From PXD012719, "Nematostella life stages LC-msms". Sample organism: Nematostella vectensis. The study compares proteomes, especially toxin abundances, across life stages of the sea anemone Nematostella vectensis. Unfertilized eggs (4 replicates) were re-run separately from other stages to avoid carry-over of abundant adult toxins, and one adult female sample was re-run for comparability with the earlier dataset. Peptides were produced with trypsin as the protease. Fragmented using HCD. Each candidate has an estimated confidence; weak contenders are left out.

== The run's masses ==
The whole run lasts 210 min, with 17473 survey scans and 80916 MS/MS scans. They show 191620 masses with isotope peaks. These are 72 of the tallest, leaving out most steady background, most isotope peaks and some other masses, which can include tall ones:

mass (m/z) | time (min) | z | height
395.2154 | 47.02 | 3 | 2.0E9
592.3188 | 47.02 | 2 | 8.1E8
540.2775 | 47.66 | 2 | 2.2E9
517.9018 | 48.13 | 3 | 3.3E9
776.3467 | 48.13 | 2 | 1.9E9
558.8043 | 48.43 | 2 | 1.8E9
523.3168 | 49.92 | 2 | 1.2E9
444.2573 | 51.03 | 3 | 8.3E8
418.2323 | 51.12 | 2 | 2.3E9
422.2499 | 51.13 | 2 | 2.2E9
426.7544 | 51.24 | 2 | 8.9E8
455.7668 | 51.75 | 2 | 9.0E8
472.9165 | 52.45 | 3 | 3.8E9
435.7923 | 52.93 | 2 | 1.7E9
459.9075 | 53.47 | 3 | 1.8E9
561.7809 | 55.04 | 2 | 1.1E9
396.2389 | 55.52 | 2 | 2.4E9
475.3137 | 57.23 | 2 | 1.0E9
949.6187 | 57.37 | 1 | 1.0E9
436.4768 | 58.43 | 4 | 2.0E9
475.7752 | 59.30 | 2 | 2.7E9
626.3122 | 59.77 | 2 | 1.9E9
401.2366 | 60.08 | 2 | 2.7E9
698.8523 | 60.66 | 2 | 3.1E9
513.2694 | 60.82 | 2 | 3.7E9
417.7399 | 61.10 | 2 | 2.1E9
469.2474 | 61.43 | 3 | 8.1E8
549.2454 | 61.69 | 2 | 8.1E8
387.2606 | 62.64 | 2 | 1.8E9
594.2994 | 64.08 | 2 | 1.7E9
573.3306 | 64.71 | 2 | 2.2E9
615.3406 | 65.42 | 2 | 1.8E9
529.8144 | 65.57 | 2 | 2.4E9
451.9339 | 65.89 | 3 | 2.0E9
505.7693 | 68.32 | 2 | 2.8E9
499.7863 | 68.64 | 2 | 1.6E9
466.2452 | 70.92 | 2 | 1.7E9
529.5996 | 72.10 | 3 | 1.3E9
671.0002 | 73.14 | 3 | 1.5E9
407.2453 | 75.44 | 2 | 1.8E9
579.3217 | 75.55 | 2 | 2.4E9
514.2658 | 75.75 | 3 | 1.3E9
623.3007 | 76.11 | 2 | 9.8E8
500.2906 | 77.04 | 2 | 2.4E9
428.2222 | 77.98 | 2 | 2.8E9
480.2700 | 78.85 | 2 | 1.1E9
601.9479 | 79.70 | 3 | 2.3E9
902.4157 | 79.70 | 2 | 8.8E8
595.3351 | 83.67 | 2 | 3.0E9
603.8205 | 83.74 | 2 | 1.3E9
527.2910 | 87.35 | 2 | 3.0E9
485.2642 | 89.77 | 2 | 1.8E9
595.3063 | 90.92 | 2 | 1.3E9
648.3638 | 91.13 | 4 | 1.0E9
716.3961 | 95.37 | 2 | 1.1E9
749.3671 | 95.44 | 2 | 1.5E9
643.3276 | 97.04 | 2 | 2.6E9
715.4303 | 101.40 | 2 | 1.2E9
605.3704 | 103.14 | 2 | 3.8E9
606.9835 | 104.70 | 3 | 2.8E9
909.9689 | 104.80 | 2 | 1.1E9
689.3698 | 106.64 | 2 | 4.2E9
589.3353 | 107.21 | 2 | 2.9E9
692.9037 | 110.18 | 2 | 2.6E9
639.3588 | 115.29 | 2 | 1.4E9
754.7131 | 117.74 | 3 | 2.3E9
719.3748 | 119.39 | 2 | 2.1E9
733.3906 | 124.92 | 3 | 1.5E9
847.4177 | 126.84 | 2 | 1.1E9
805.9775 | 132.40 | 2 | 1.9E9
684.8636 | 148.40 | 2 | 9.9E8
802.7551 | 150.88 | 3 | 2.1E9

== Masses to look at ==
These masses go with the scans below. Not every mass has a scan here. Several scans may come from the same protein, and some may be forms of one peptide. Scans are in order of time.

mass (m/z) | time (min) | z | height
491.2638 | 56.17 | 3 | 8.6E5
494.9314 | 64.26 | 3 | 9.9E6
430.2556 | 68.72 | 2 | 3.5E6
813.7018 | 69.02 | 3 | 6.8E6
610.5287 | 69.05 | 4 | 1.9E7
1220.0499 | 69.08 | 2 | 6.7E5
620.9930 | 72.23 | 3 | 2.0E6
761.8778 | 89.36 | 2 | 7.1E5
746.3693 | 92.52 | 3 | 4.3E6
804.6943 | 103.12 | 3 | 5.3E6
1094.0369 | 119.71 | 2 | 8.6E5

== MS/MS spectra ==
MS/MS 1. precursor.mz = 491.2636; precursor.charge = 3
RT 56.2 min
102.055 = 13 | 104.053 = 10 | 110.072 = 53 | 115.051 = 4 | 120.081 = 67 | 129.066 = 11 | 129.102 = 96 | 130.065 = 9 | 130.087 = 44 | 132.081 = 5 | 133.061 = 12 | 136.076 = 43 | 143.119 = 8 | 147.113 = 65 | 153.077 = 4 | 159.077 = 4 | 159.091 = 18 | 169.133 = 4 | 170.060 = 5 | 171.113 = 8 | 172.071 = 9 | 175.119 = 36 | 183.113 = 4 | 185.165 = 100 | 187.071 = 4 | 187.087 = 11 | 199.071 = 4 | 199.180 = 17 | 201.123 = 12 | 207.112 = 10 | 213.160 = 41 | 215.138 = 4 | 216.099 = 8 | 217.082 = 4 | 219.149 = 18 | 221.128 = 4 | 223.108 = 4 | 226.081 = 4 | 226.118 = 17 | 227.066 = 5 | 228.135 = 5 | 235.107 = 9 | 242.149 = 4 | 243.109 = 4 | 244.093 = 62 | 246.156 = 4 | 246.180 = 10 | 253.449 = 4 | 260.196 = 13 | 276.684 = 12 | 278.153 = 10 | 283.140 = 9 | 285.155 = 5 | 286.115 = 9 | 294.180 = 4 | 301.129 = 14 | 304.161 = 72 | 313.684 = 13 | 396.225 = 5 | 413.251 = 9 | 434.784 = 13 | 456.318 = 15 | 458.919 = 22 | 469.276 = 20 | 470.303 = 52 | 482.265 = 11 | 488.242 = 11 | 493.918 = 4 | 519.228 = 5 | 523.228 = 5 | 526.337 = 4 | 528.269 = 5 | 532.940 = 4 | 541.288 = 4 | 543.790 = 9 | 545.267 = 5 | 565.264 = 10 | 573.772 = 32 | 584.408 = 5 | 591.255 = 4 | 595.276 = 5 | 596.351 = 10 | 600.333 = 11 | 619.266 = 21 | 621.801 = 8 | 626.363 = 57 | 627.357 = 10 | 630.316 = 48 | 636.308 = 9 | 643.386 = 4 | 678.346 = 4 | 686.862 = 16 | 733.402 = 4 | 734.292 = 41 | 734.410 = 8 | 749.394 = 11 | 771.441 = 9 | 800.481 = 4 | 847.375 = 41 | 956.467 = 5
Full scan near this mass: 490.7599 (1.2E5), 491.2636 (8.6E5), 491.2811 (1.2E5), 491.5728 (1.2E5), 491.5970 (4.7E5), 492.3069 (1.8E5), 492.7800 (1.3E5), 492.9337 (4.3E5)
Matched peaks: y_1 +R = 175.119, y_2 +E = 304.161, y_5 +AED = 619.266, y_6 +D = 734.292, y_7 +L = 847.375, y_8^2 +K = 488.242, y_9^2 +N = 545.267, y_10^2 +G = 573.772, y_11^2 +L = 630.316, y_12^2 +L = 686.862, b_2 +VL = 213.160, y_5-18^2 = 301.129, y_10-17^2 = 565.264, y_11-17^2 = 621.801, y_12-17^2 = 678.346, a_2 = 185.165, int LGN = 285.155, int LGNK = 413.251, E immonium = 102.055
Putative IDs:
1) VLLGNKLDAEDER: high

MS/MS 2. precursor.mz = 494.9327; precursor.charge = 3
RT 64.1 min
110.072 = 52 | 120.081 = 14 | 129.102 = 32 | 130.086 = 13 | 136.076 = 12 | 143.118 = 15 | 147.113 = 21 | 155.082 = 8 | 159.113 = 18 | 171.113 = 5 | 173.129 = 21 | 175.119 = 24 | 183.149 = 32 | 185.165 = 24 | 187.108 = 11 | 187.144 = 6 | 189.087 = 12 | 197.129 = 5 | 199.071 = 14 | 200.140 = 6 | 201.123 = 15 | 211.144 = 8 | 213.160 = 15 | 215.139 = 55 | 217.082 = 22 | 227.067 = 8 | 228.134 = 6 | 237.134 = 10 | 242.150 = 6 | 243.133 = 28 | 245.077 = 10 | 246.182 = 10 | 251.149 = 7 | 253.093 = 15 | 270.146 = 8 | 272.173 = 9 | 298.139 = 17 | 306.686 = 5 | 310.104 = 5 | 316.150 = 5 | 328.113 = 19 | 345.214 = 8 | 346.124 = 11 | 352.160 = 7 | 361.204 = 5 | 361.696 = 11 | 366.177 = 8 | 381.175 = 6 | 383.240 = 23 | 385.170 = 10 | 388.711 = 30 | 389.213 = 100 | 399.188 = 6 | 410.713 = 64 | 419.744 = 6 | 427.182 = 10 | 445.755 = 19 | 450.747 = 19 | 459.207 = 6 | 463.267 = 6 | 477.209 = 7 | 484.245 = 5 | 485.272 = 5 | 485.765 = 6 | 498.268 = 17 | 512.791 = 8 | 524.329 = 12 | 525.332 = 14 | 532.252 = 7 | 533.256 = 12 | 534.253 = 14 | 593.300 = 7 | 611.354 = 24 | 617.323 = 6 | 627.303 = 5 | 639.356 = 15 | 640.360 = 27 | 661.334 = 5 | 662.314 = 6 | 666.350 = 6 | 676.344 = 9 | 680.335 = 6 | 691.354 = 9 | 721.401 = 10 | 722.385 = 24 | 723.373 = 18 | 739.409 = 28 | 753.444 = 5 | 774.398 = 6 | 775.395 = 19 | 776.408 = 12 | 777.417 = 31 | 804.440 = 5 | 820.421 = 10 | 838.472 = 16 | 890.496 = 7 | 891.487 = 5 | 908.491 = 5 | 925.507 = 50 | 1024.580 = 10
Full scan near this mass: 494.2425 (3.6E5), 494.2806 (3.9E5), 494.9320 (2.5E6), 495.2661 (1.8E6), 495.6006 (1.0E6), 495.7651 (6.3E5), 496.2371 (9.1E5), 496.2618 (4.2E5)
Matched peaks: y_1 +K = 147.113, y_2 +V = 246.182, y_3 +H = 383.240, y_4 +D = 498.268, y_5 +L = 611.354, y_6 +Q = 739.409, y_7 +V = 838.472, y_7^2 = 419.744, y_8 +S = 925.507, y_9 +V = 1024.580, y_9^2 = 512.791, b_2 +IE = 243.133, b_4 +DT = 459.207, y_1-18 = 129.102, y_1-17 = 130.086, y_6-18 = 721.401, y_6-17 = 722.385, y_6-18^2 = 361.204, y_6-17^2 = 361.696, y_8-17 = 908.491, y_12-18^2 = 676.344, b_6-18 = 627.303, a_2 = 215.139, int DTV-18 = 298.139, int DTV = 316.150, int EDT-18 = 328.113, int EDT = 346.124, int DHV = 352.160, int LDH = 366.177, H immonium = 110.072
Putative IDs:
1) IEDTVSVQLDHVK: high

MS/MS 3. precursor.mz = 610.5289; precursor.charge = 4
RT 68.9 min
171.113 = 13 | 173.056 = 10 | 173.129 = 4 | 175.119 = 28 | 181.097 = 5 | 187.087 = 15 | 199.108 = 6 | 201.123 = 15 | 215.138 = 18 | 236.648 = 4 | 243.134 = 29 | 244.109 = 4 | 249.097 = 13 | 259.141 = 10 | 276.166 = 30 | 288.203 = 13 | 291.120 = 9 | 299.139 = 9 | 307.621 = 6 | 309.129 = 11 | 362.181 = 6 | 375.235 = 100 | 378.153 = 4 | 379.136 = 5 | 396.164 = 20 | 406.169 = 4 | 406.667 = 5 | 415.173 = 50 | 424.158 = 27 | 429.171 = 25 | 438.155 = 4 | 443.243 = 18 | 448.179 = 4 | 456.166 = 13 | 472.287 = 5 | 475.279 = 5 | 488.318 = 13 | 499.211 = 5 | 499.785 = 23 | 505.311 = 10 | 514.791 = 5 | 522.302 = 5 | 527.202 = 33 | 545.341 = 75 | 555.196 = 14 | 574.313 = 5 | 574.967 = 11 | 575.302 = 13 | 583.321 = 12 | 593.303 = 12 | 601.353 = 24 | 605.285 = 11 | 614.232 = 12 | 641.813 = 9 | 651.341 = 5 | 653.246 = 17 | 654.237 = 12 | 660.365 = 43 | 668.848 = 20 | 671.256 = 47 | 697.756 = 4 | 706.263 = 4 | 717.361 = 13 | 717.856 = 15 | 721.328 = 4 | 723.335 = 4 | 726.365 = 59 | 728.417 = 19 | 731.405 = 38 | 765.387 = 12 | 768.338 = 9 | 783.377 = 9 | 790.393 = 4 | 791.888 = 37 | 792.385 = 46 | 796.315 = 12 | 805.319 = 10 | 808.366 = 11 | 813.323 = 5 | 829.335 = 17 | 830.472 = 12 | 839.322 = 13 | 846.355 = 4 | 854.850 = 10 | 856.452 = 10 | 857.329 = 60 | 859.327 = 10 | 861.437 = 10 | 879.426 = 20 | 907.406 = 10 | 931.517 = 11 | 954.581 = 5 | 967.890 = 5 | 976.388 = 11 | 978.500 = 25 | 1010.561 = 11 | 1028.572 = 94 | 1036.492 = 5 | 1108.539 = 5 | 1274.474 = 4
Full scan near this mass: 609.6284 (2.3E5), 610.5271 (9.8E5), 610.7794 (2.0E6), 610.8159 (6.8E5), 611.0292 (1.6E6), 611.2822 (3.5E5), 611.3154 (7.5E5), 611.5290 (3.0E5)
Matched peaks: y_1 +R = 175.119, y_2 +T = 276.166, y_3 +V = 375.235, y_4 +I = 488.318, y_5 +G = 545.341, y_6 +D = 660.365, y_7 +A = 731.405, y_8 +V = 830.472, y_9 +T = 931.517, y_10 +P = 1028.572, y_10^2 = 514.791, y_11^2 +H = 583.321, y_13^2 +GN = 668.848, y_14^2 +D = 726.365, y_15^2 +M = 791.888, b_4 = 456.166, b_5 +A = 527.202, b_6 +S = 614.232, b_6^2 = 307.621, b_7 +G = 671.256, b_8 +W = 857.329, b_8^2 = 429.171, b_12 = 1274.474, b_13^2 +H = 706.263, b_15^2 +PT = 805.319, b_16^2 +V = 854.850, b_19^2 +ADG = 976.388, y_2-17 = 259.141, y_10-18 = 1010.561, y_11-18^2 = 574.313, y_14-18^2 = 717.361, y_14-17^2 = 717.856, y_15-17^2 = 783.377, b_4-18 = 438.155, b_7-18 = 653.246, b_8-18 = 839.322, b_13-17^2 = 697.756, b_15-18^2 = 796.315, b_19-17^2 = 967.890, a_5 = 499.211, a_8 = 829.335, int VA = 171.113, int DG = 173.056, int TV-28 = 173.129, int PT-18 = 181.097, int PT = 199.108, int TV = 201.123, int GW = 244.109, int GNH = 309.129, int DGNH = 424.158, y_15^2 13C = 792.385
Putative IDs:
1) C(cam)GTHASGWMDGNHPTVADGIVTR: medium

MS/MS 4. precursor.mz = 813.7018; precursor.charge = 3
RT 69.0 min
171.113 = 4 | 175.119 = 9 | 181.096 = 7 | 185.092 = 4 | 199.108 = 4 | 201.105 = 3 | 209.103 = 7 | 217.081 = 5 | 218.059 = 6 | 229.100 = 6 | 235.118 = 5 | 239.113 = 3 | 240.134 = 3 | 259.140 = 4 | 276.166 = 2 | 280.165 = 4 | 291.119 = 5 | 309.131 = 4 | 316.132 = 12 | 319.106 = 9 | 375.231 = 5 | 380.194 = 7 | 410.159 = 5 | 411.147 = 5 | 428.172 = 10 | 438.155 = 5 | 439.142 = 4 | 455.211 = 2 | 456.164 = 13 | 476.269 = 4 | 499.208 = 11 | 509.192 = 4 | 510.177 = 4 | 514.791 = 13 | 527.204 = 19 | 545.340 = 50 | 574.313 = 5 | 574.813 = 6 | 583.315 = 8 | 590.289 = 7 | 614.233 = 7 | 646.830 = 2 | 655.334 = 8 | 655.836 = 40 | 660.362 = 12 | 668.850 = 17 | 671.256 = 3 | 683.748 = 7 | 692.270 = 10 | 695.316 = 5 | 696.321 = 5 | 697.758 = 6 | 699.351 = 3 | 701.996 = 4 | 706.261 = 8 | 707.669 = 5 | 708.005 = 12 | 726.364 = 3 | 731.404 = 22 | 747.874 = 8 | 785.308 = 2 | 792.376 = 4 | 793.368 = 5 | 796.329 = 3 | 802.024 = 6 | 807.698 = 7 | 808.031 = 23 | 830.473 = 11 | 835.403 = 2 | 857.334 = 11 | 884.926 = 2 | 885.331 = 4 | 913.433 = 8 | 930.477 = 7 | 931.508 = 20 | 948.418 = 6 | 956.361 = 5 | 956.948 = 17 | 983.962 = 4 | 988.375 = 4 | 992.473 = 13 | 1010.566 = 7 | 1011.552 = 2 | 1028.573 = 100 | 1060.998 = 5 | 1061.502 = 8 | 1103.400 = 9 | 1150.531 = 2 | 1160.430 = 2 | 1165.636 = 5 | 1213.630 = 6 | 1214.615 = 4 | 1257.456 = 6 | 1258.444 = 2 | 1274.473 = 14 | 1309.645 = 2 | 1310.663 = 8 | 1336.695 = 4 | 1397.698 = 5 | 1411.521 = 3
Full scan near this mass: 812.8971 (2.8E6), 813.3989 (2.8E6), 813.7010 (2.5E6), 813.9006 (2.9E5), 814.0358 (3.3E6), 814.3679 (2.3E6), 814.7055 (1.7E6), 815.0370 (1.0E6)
Matched peaks: y_1 +R = 175.119, y_2 +T = 276.166, y_3 +V = 375.231, y_5 +GI = 545.340, y_6 +D = 660.362, y_7 +A = 731.404, y_8 +V = 830.473, y_9 +T = 931.508, y_10 +P = 1028.573, y_10^2 = 514.791, y_11 +H = 1165.636, y_11^2 = 583.315, y_13 +GN = 1336.695, y_13^2 = 668.850, y_14^2 +D = 726.364, y_16^2 +WM = 884.926, y_17^2 +G = 913.433, y_18^2 +S = 956.948, y_19^2 +A = 992.473, y_20^2 +H = 1060.998, y_20^3 = 707.669, b_2 +C(cam)G = 218.059, b_3 +T = 319.106, b_4 +H = 456.164, b_5 +A = 527.204, b_6 +S = 614.233, b_7 +G = 671.256, b_8 +W = 857.334, b_9 +M = 988.375, b_10 +D = 1103.400, b_11 +G = 1160.430, b_12 +N = 1274.473, b_13 +H = 1411.521, b_13^2 = 706.261, y_2-17 = 259.140, y_10-18 = 1010.566, y_10-17 = 1011.552, y_11-18^2 = 574.313, y_11-17^2 = 574.813, y_19-17^2 = 983.962, b_4-18 = 438.155, b_5-18 = 509.192, b_12-17 = 1257.456, b_13-17^2 = 697.758, a_4 = 428.172, a_5 = 499.208, precursor-18^3 = 807.698, precursor-17^3 = 808.031, int VA = 171.113, int PT-18 = 181.096, int PT = 199.108, int HA = 209.103, int HP = 235.118, int TH = 239.113, int GNH = 309.131, y_20^3 13C = 708.005, y_20^2 13C = 1061.502
Putative IDs:
1) C(cam)GTHASGWMDGNHPTVADGIVTR: medium

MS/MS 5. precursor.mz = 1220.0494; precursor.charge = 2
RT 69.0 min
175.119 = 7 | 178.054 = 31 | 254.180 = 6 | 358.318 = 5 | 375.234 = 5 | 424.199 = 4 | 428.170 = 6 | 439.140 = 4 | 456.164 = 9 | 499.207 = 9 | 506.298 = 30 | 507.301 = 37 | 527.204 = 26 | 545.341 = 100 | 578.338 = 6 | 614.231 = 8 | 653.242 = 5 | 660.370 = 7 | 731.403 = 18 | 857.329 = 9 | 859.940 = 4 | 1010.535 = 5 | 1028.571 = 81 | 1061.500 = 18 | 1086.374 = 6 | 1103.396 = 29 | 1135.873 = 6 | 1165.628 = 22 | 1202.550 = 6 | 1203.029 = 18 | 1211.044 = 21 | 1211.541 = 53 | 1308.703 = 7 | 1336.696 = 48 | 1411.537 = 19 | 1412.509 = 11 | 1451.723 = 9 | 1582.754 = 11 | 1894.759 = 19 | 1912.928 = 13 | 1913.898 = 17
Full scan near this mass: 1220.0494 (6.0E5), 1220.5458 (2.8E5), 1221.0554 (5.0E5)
Matched peaks: y_1 +R = 175.119, y_3 +VT = 375.234, y_5 +GI = 545.341, y_6 +D = 660.370, y_7 +A = 731.403, y_10 +PTV = 1028.571, y_11 +H = 1165.628, y_13 +GN = 1336.696, y_14 +D = 1451.723, y_15 +M = 1582.754, y_18 +SGW = 1912.928, b_4 = 456.164, b_5 +A = 527.204, b_6 +S = 614.231, b_8 +GW = 857.329, b_10 +MD = 1103.396, b_13 +GNH = 1411.537, b_18 = 1894.759, b_7-18 = 653.242, a_4 = 428.170, a_5 = 499.207, precursor-18^2 = 1211.044, precursor-17^2 = 1211.541
Putative IDs:
1) C(cam)GTHASGWMDGNHPTVADGIVTR: medium

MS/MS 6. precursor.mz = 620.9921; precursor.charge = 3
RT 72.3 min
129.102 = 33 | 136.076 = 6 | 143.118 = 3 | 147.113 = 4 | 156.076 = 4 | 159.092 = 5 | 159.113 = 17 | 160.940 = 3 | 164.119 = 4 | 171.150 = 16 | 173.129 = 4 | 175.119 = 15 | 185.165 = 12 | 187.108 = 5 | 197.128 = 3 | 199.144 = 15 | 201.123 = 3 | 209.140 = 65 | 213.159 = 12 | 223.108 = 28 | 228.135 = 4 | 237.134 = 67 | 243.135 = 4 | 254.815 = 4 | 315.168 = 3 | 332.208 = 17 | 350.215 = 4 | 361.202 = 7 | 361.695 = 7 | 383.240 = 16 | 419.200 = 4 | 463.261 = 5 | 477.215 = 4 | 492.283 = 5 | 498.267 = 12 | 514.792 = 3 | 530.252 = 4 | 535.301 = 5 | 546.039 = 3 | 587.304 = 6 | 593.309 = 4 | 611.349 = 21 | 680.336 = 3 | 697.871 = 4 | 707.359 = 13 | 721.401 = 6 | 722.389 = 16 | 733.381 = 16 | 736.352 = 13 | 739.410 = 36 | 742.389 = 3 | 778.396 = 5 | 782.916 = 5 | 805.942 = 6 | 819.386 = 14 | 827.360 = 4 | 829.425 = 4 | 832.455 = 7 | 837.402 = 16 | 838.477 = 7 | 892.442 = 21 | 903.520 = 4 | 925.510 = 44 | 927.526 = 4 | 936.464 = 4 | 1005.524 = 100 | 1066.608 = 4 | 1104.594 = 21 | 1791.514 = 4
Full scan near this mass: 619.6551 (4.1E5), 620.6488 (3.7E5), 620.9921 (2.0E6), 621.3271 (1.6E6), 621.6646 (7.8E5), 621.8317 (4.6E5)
Relative to scan 2, the neutral mass is about 378.18 Da heavier. Recurring here: that scan's y_1, y_3, y_4, y_5, y_6, y_7 and y_8. Shifted by that mass: scan 2's b_4 to 837.402 (b_7 here).
Matched peaks: y_1 +K = 147.113, y_3 +HV = 383.240, y_4 +D = 498.267, y_5 +L = 611.349, y_6 +Q = 739.410, y_7 +V = 838.477, y_8 +S = 925.510, y_8^2 = 463.261, y_14^2 = 805.942, b_4 = 492.283, b_6 +ED = 736.352, b_7 +T = 837.402, b_7^2 = 419.200, b_8 +V = 936.464, y_1-18 = 129.102, y_6-18 = 721.401, y_6-17 = 722.389, y_6-18^2 = 361.202, y_6-17^2 = 361.695, y_13-17^2 = 733.381, b_7-18 = 819.386, a_2 = 223.108, int SVQ = 315.168, Y immonium = 136.076
Putative IDs:
1) SYKIEDTVSVQLDHVK: high

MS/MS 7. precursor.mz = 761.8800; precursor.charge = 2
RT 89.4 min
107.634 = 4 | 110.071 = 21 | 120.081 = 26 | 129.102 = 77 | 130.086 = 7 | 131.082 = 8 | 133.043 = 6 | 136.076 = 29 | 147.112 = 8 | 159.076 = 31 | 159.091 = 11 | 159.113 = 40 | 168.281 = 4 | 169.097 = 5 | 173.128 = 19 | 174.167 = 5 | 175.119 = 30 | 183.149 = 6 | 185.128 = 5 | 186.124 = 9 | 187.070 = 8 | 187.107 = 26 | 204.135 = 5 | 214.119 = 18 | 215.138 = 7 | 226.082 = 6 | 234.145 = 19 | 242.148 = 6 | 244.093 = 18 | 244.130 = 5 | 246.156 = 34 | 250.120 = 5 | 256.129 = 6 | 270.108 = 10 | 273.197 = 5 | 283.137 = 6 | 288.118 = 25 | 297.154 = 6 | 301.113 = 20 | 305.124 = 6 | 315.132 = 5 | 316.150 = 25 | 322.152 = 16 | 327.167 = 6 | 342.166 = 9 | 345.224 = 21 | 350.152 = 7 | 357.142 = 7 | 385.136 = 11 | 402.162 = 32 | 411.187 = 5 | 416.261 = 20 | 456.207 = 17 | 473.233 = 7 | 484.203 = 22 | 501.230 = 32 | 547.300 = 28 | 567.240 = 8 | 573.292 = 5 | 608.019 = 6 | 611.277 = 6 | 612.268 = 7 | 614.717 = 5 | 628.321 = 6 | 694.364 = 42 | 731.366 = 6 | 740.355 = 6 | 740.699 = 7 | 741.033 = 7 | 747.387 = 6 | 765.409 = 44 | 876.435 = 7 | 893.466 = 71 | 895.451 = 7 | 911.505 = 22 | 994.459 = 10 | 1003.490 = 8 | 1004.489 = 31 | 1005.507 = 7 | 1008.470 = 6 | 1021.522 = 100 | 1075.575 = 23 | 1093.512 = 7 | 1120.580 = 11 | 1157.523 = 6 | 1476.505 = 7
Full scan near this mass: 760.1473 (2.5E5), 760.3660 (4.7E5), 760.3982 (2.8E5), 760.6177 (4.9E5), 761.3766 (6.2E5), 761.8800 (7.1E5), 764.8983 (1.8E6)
Matched peaks: y_1 +R = 175.119, y_2 +A = 246.156, y_3 +V = 345.224, y_4 +A = 416.261, y_5 +M = 547.300, y_6 +F = 694.364, y_7 +A = 765.409, y_8 +Q = 893.466, y_9 +Q = 1021.522, b_2 +TG = 159.076, b_3 +E = 288.118, b_4 +N = 402.162, b_5 +V = 501.230, y_8-17 = 876.435, y_9-17 = 1004.489, b_3-18 = 270.108, b_4-17 = 385.136, b_5-17 = 484.203, b_6-18 = 611.277, b_6-17 = 612.268, a_2 = 131.082, a_5 = 473.233, int NV-28 = 186.124, int GE = 187.070, int NV = 214.119, int EN-18 = 226.082, int AVA = 242.148, int EN = 244.093, int GEN = 301.113, int AFM = 350.152, F immonium = 120.081
Putative IDs:
1) TGENVQQAFMAVAR with an M+1 precursor: high

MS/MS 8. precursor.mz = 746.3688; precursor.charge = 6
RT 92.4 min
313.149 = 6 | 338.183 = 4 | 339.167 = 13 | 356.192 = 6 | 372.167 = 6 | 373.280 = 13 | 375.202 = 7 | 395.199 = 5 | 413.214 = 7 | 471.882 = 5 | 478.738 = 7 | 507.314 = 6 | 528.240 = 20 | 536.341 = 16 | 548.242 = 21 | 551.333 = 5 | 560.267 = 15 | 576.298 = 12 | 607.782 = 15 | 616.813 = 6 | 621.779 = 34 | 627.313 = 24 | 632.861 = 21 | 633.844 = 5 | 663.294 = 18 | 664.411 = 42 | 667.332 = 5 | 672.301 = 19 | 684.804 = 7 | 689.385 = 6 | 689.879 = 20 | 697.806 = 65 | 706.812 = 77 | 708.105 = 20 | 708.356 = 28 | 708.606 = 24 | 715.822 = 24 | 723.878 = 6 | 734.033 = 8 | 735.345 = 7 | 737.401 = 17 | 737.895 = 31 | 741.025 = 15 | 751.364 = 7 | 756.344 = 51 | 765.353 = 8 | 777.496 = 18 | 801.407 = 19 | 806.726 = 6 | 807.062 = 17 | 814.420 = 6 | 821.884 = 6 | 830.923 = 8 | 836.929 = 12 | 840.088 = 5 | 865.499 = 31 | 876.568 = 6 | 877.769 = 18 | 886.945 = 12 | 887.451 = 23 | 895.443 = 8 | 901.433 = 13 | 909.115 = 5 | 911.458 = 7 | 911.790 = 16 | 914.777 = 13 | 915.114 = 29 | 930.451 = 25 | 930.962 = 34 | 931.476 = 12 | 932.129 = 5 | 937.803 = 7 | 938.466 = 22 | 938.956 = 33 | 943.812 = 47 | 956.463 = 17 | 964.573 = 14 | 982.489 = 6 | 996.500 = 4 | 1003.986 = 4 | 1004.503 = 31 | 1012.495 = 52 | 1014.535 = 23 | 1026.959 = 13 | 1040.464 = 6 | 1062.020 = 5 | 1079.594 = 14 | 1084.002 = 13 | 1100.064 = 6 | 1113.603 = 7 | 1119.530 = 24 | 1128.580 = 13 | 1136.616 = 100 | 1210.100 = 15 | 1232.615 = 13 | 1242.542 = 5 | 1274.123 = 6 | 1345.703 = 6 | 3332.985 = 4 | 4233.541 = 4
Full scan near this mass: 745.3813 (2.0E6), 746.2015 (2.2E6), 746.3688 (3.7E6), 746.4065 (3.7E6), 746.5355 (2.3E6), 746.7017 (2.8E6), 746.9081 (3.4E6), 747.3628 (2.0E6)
Matched peaks: no assignments
Putative IDs: unknown

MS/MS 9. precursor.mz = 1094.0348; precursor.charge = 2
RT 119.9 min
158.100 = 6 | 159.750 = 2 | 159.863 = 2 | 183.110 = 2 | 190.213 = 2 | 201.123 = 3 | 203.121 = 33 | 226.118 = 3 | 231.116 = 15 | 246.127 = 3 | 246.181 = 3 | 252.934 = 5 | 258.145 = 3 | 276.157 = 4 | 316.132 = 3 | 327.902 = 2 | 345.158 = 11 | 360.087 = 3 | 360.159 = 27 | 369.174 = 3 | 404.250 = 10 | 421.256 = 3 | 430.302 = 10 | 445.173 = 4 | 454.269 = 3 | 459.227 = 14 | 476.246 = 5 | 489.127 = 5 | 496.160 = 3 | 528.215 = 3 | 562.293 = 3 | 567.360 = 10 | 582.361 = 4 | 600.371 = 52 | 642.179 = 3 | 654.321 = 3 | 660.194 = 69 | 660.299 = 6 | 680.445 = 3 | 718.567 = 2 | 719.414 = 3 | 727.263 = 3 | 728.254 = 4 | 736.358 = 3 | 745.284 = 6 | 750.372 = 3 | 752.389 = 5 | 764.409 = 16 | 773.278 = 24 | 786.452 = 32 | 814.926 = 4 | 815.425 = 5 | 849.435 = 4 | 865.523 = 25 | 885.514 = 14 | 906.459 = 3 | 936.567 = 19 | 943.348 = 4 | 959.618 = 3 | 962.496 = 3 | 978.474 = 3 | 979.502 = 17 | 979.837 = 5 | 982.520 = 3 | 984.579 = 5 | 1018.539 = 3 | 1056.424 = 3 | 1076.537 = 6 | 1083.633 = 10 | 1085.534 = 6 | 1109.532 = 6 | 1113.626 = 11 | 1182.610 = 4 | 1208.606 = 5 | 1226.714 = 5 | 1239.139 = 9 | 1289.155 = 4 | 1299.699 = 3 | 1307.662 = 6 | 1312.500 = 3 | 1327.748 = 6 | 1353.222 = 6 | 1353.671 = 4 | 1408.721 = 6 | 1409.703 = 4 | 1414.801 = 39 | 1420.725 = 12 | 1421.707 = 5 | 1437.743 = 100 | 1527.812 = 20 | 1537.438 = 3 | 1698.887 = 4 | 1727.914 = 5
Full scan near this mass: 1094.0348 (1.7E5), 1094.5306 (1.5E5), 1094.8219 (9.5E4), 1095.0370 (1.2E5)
Matched peaks: y_2 +EK = 276.157, y_3 +K = 404.250, y_5 +PV = 600.371, y_6 +W = 786.452, y_7 +V = 885.514, y_8 +V = 984.579, y_9 +E = 1113.626, y_10 +L = 1226.714, y_11 +T = 1327.748, y_12 +S = 1414.801, b_3 +C(pyrocam)SE = 360.087, b_4 +E = 489.127, b_6 +NG = 660.194, b_7 +I = 773.278, y_2-18 = 258.145, y_5-18 = 582.361, b_6-18 = 642.179, b_9-18 = 943.348, b_10-18 = 1056.424, a_7 = 745.284, precursor-17^2 = 1085.534, int PVKE = 454.269
Putative IDs:
1) C(pyrocam)SEENGISTLEVVWPVKEK: medium

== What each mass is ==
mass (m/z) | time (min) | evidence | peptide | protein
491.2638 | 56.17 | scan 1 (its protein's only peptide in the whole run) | VLLGNKLDAEDER | Ras-related protein Rab-1 (A7S5I3) (rests on one peptide)
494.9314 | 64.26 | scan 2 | IEDTVSVQLDHVK | Lysosome-associated membrane glycoprotein 5 (A7RTH6)
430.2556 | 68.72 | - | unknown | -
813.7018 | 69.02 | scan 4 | C(cam)GTHASGWMDGNHPTVADGIVTR (uncertain) | -
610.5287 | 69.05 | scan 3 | C(cam)GTHASGWMDGNHPTVADGIVTR (uncertain) | -
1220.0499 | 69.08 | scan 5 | C(cam)GTHASGWMDGNHPTVADGIVTR (uncertain) | -
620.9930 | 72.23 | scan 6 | SYKIEDTVSVQLDHVK | Lysosome-associated membrane glycoprotein 5 (A7RTH6)
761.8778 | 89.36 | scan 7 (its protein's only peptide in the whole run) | TGENVQQAFMAVAR with an M+1 precursor | Ras-related protein Rab-1 (A7S5I3) (rests on one peptide)
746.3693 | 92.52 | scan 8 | unknown | -
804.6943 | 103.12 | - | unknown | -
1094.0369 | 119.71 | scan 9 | C(pyrocam)SEENGISTLEVVWPVKEK (uncertain) | Lysosome-associated membrane glycoprotein 5 (A7RTH6), if the peptide is right

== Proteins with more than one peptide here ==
- Scans 1 and 7: 2 peptides of Ras-related protein Rab-1 (NEMVEDRAFT_v1g229445, A7S5I3). These scans cover residues 125-137 and 162-175 of its 200 residues.
- Scans 2 and 6: 2 peptides of Lysosome-associated membrane glycoprotein 5 (NEMVEDRAFT_v1g232242, A7RTH6). These scans cover residues 181-196 of its 265 residues. Scan 9 may belong here too.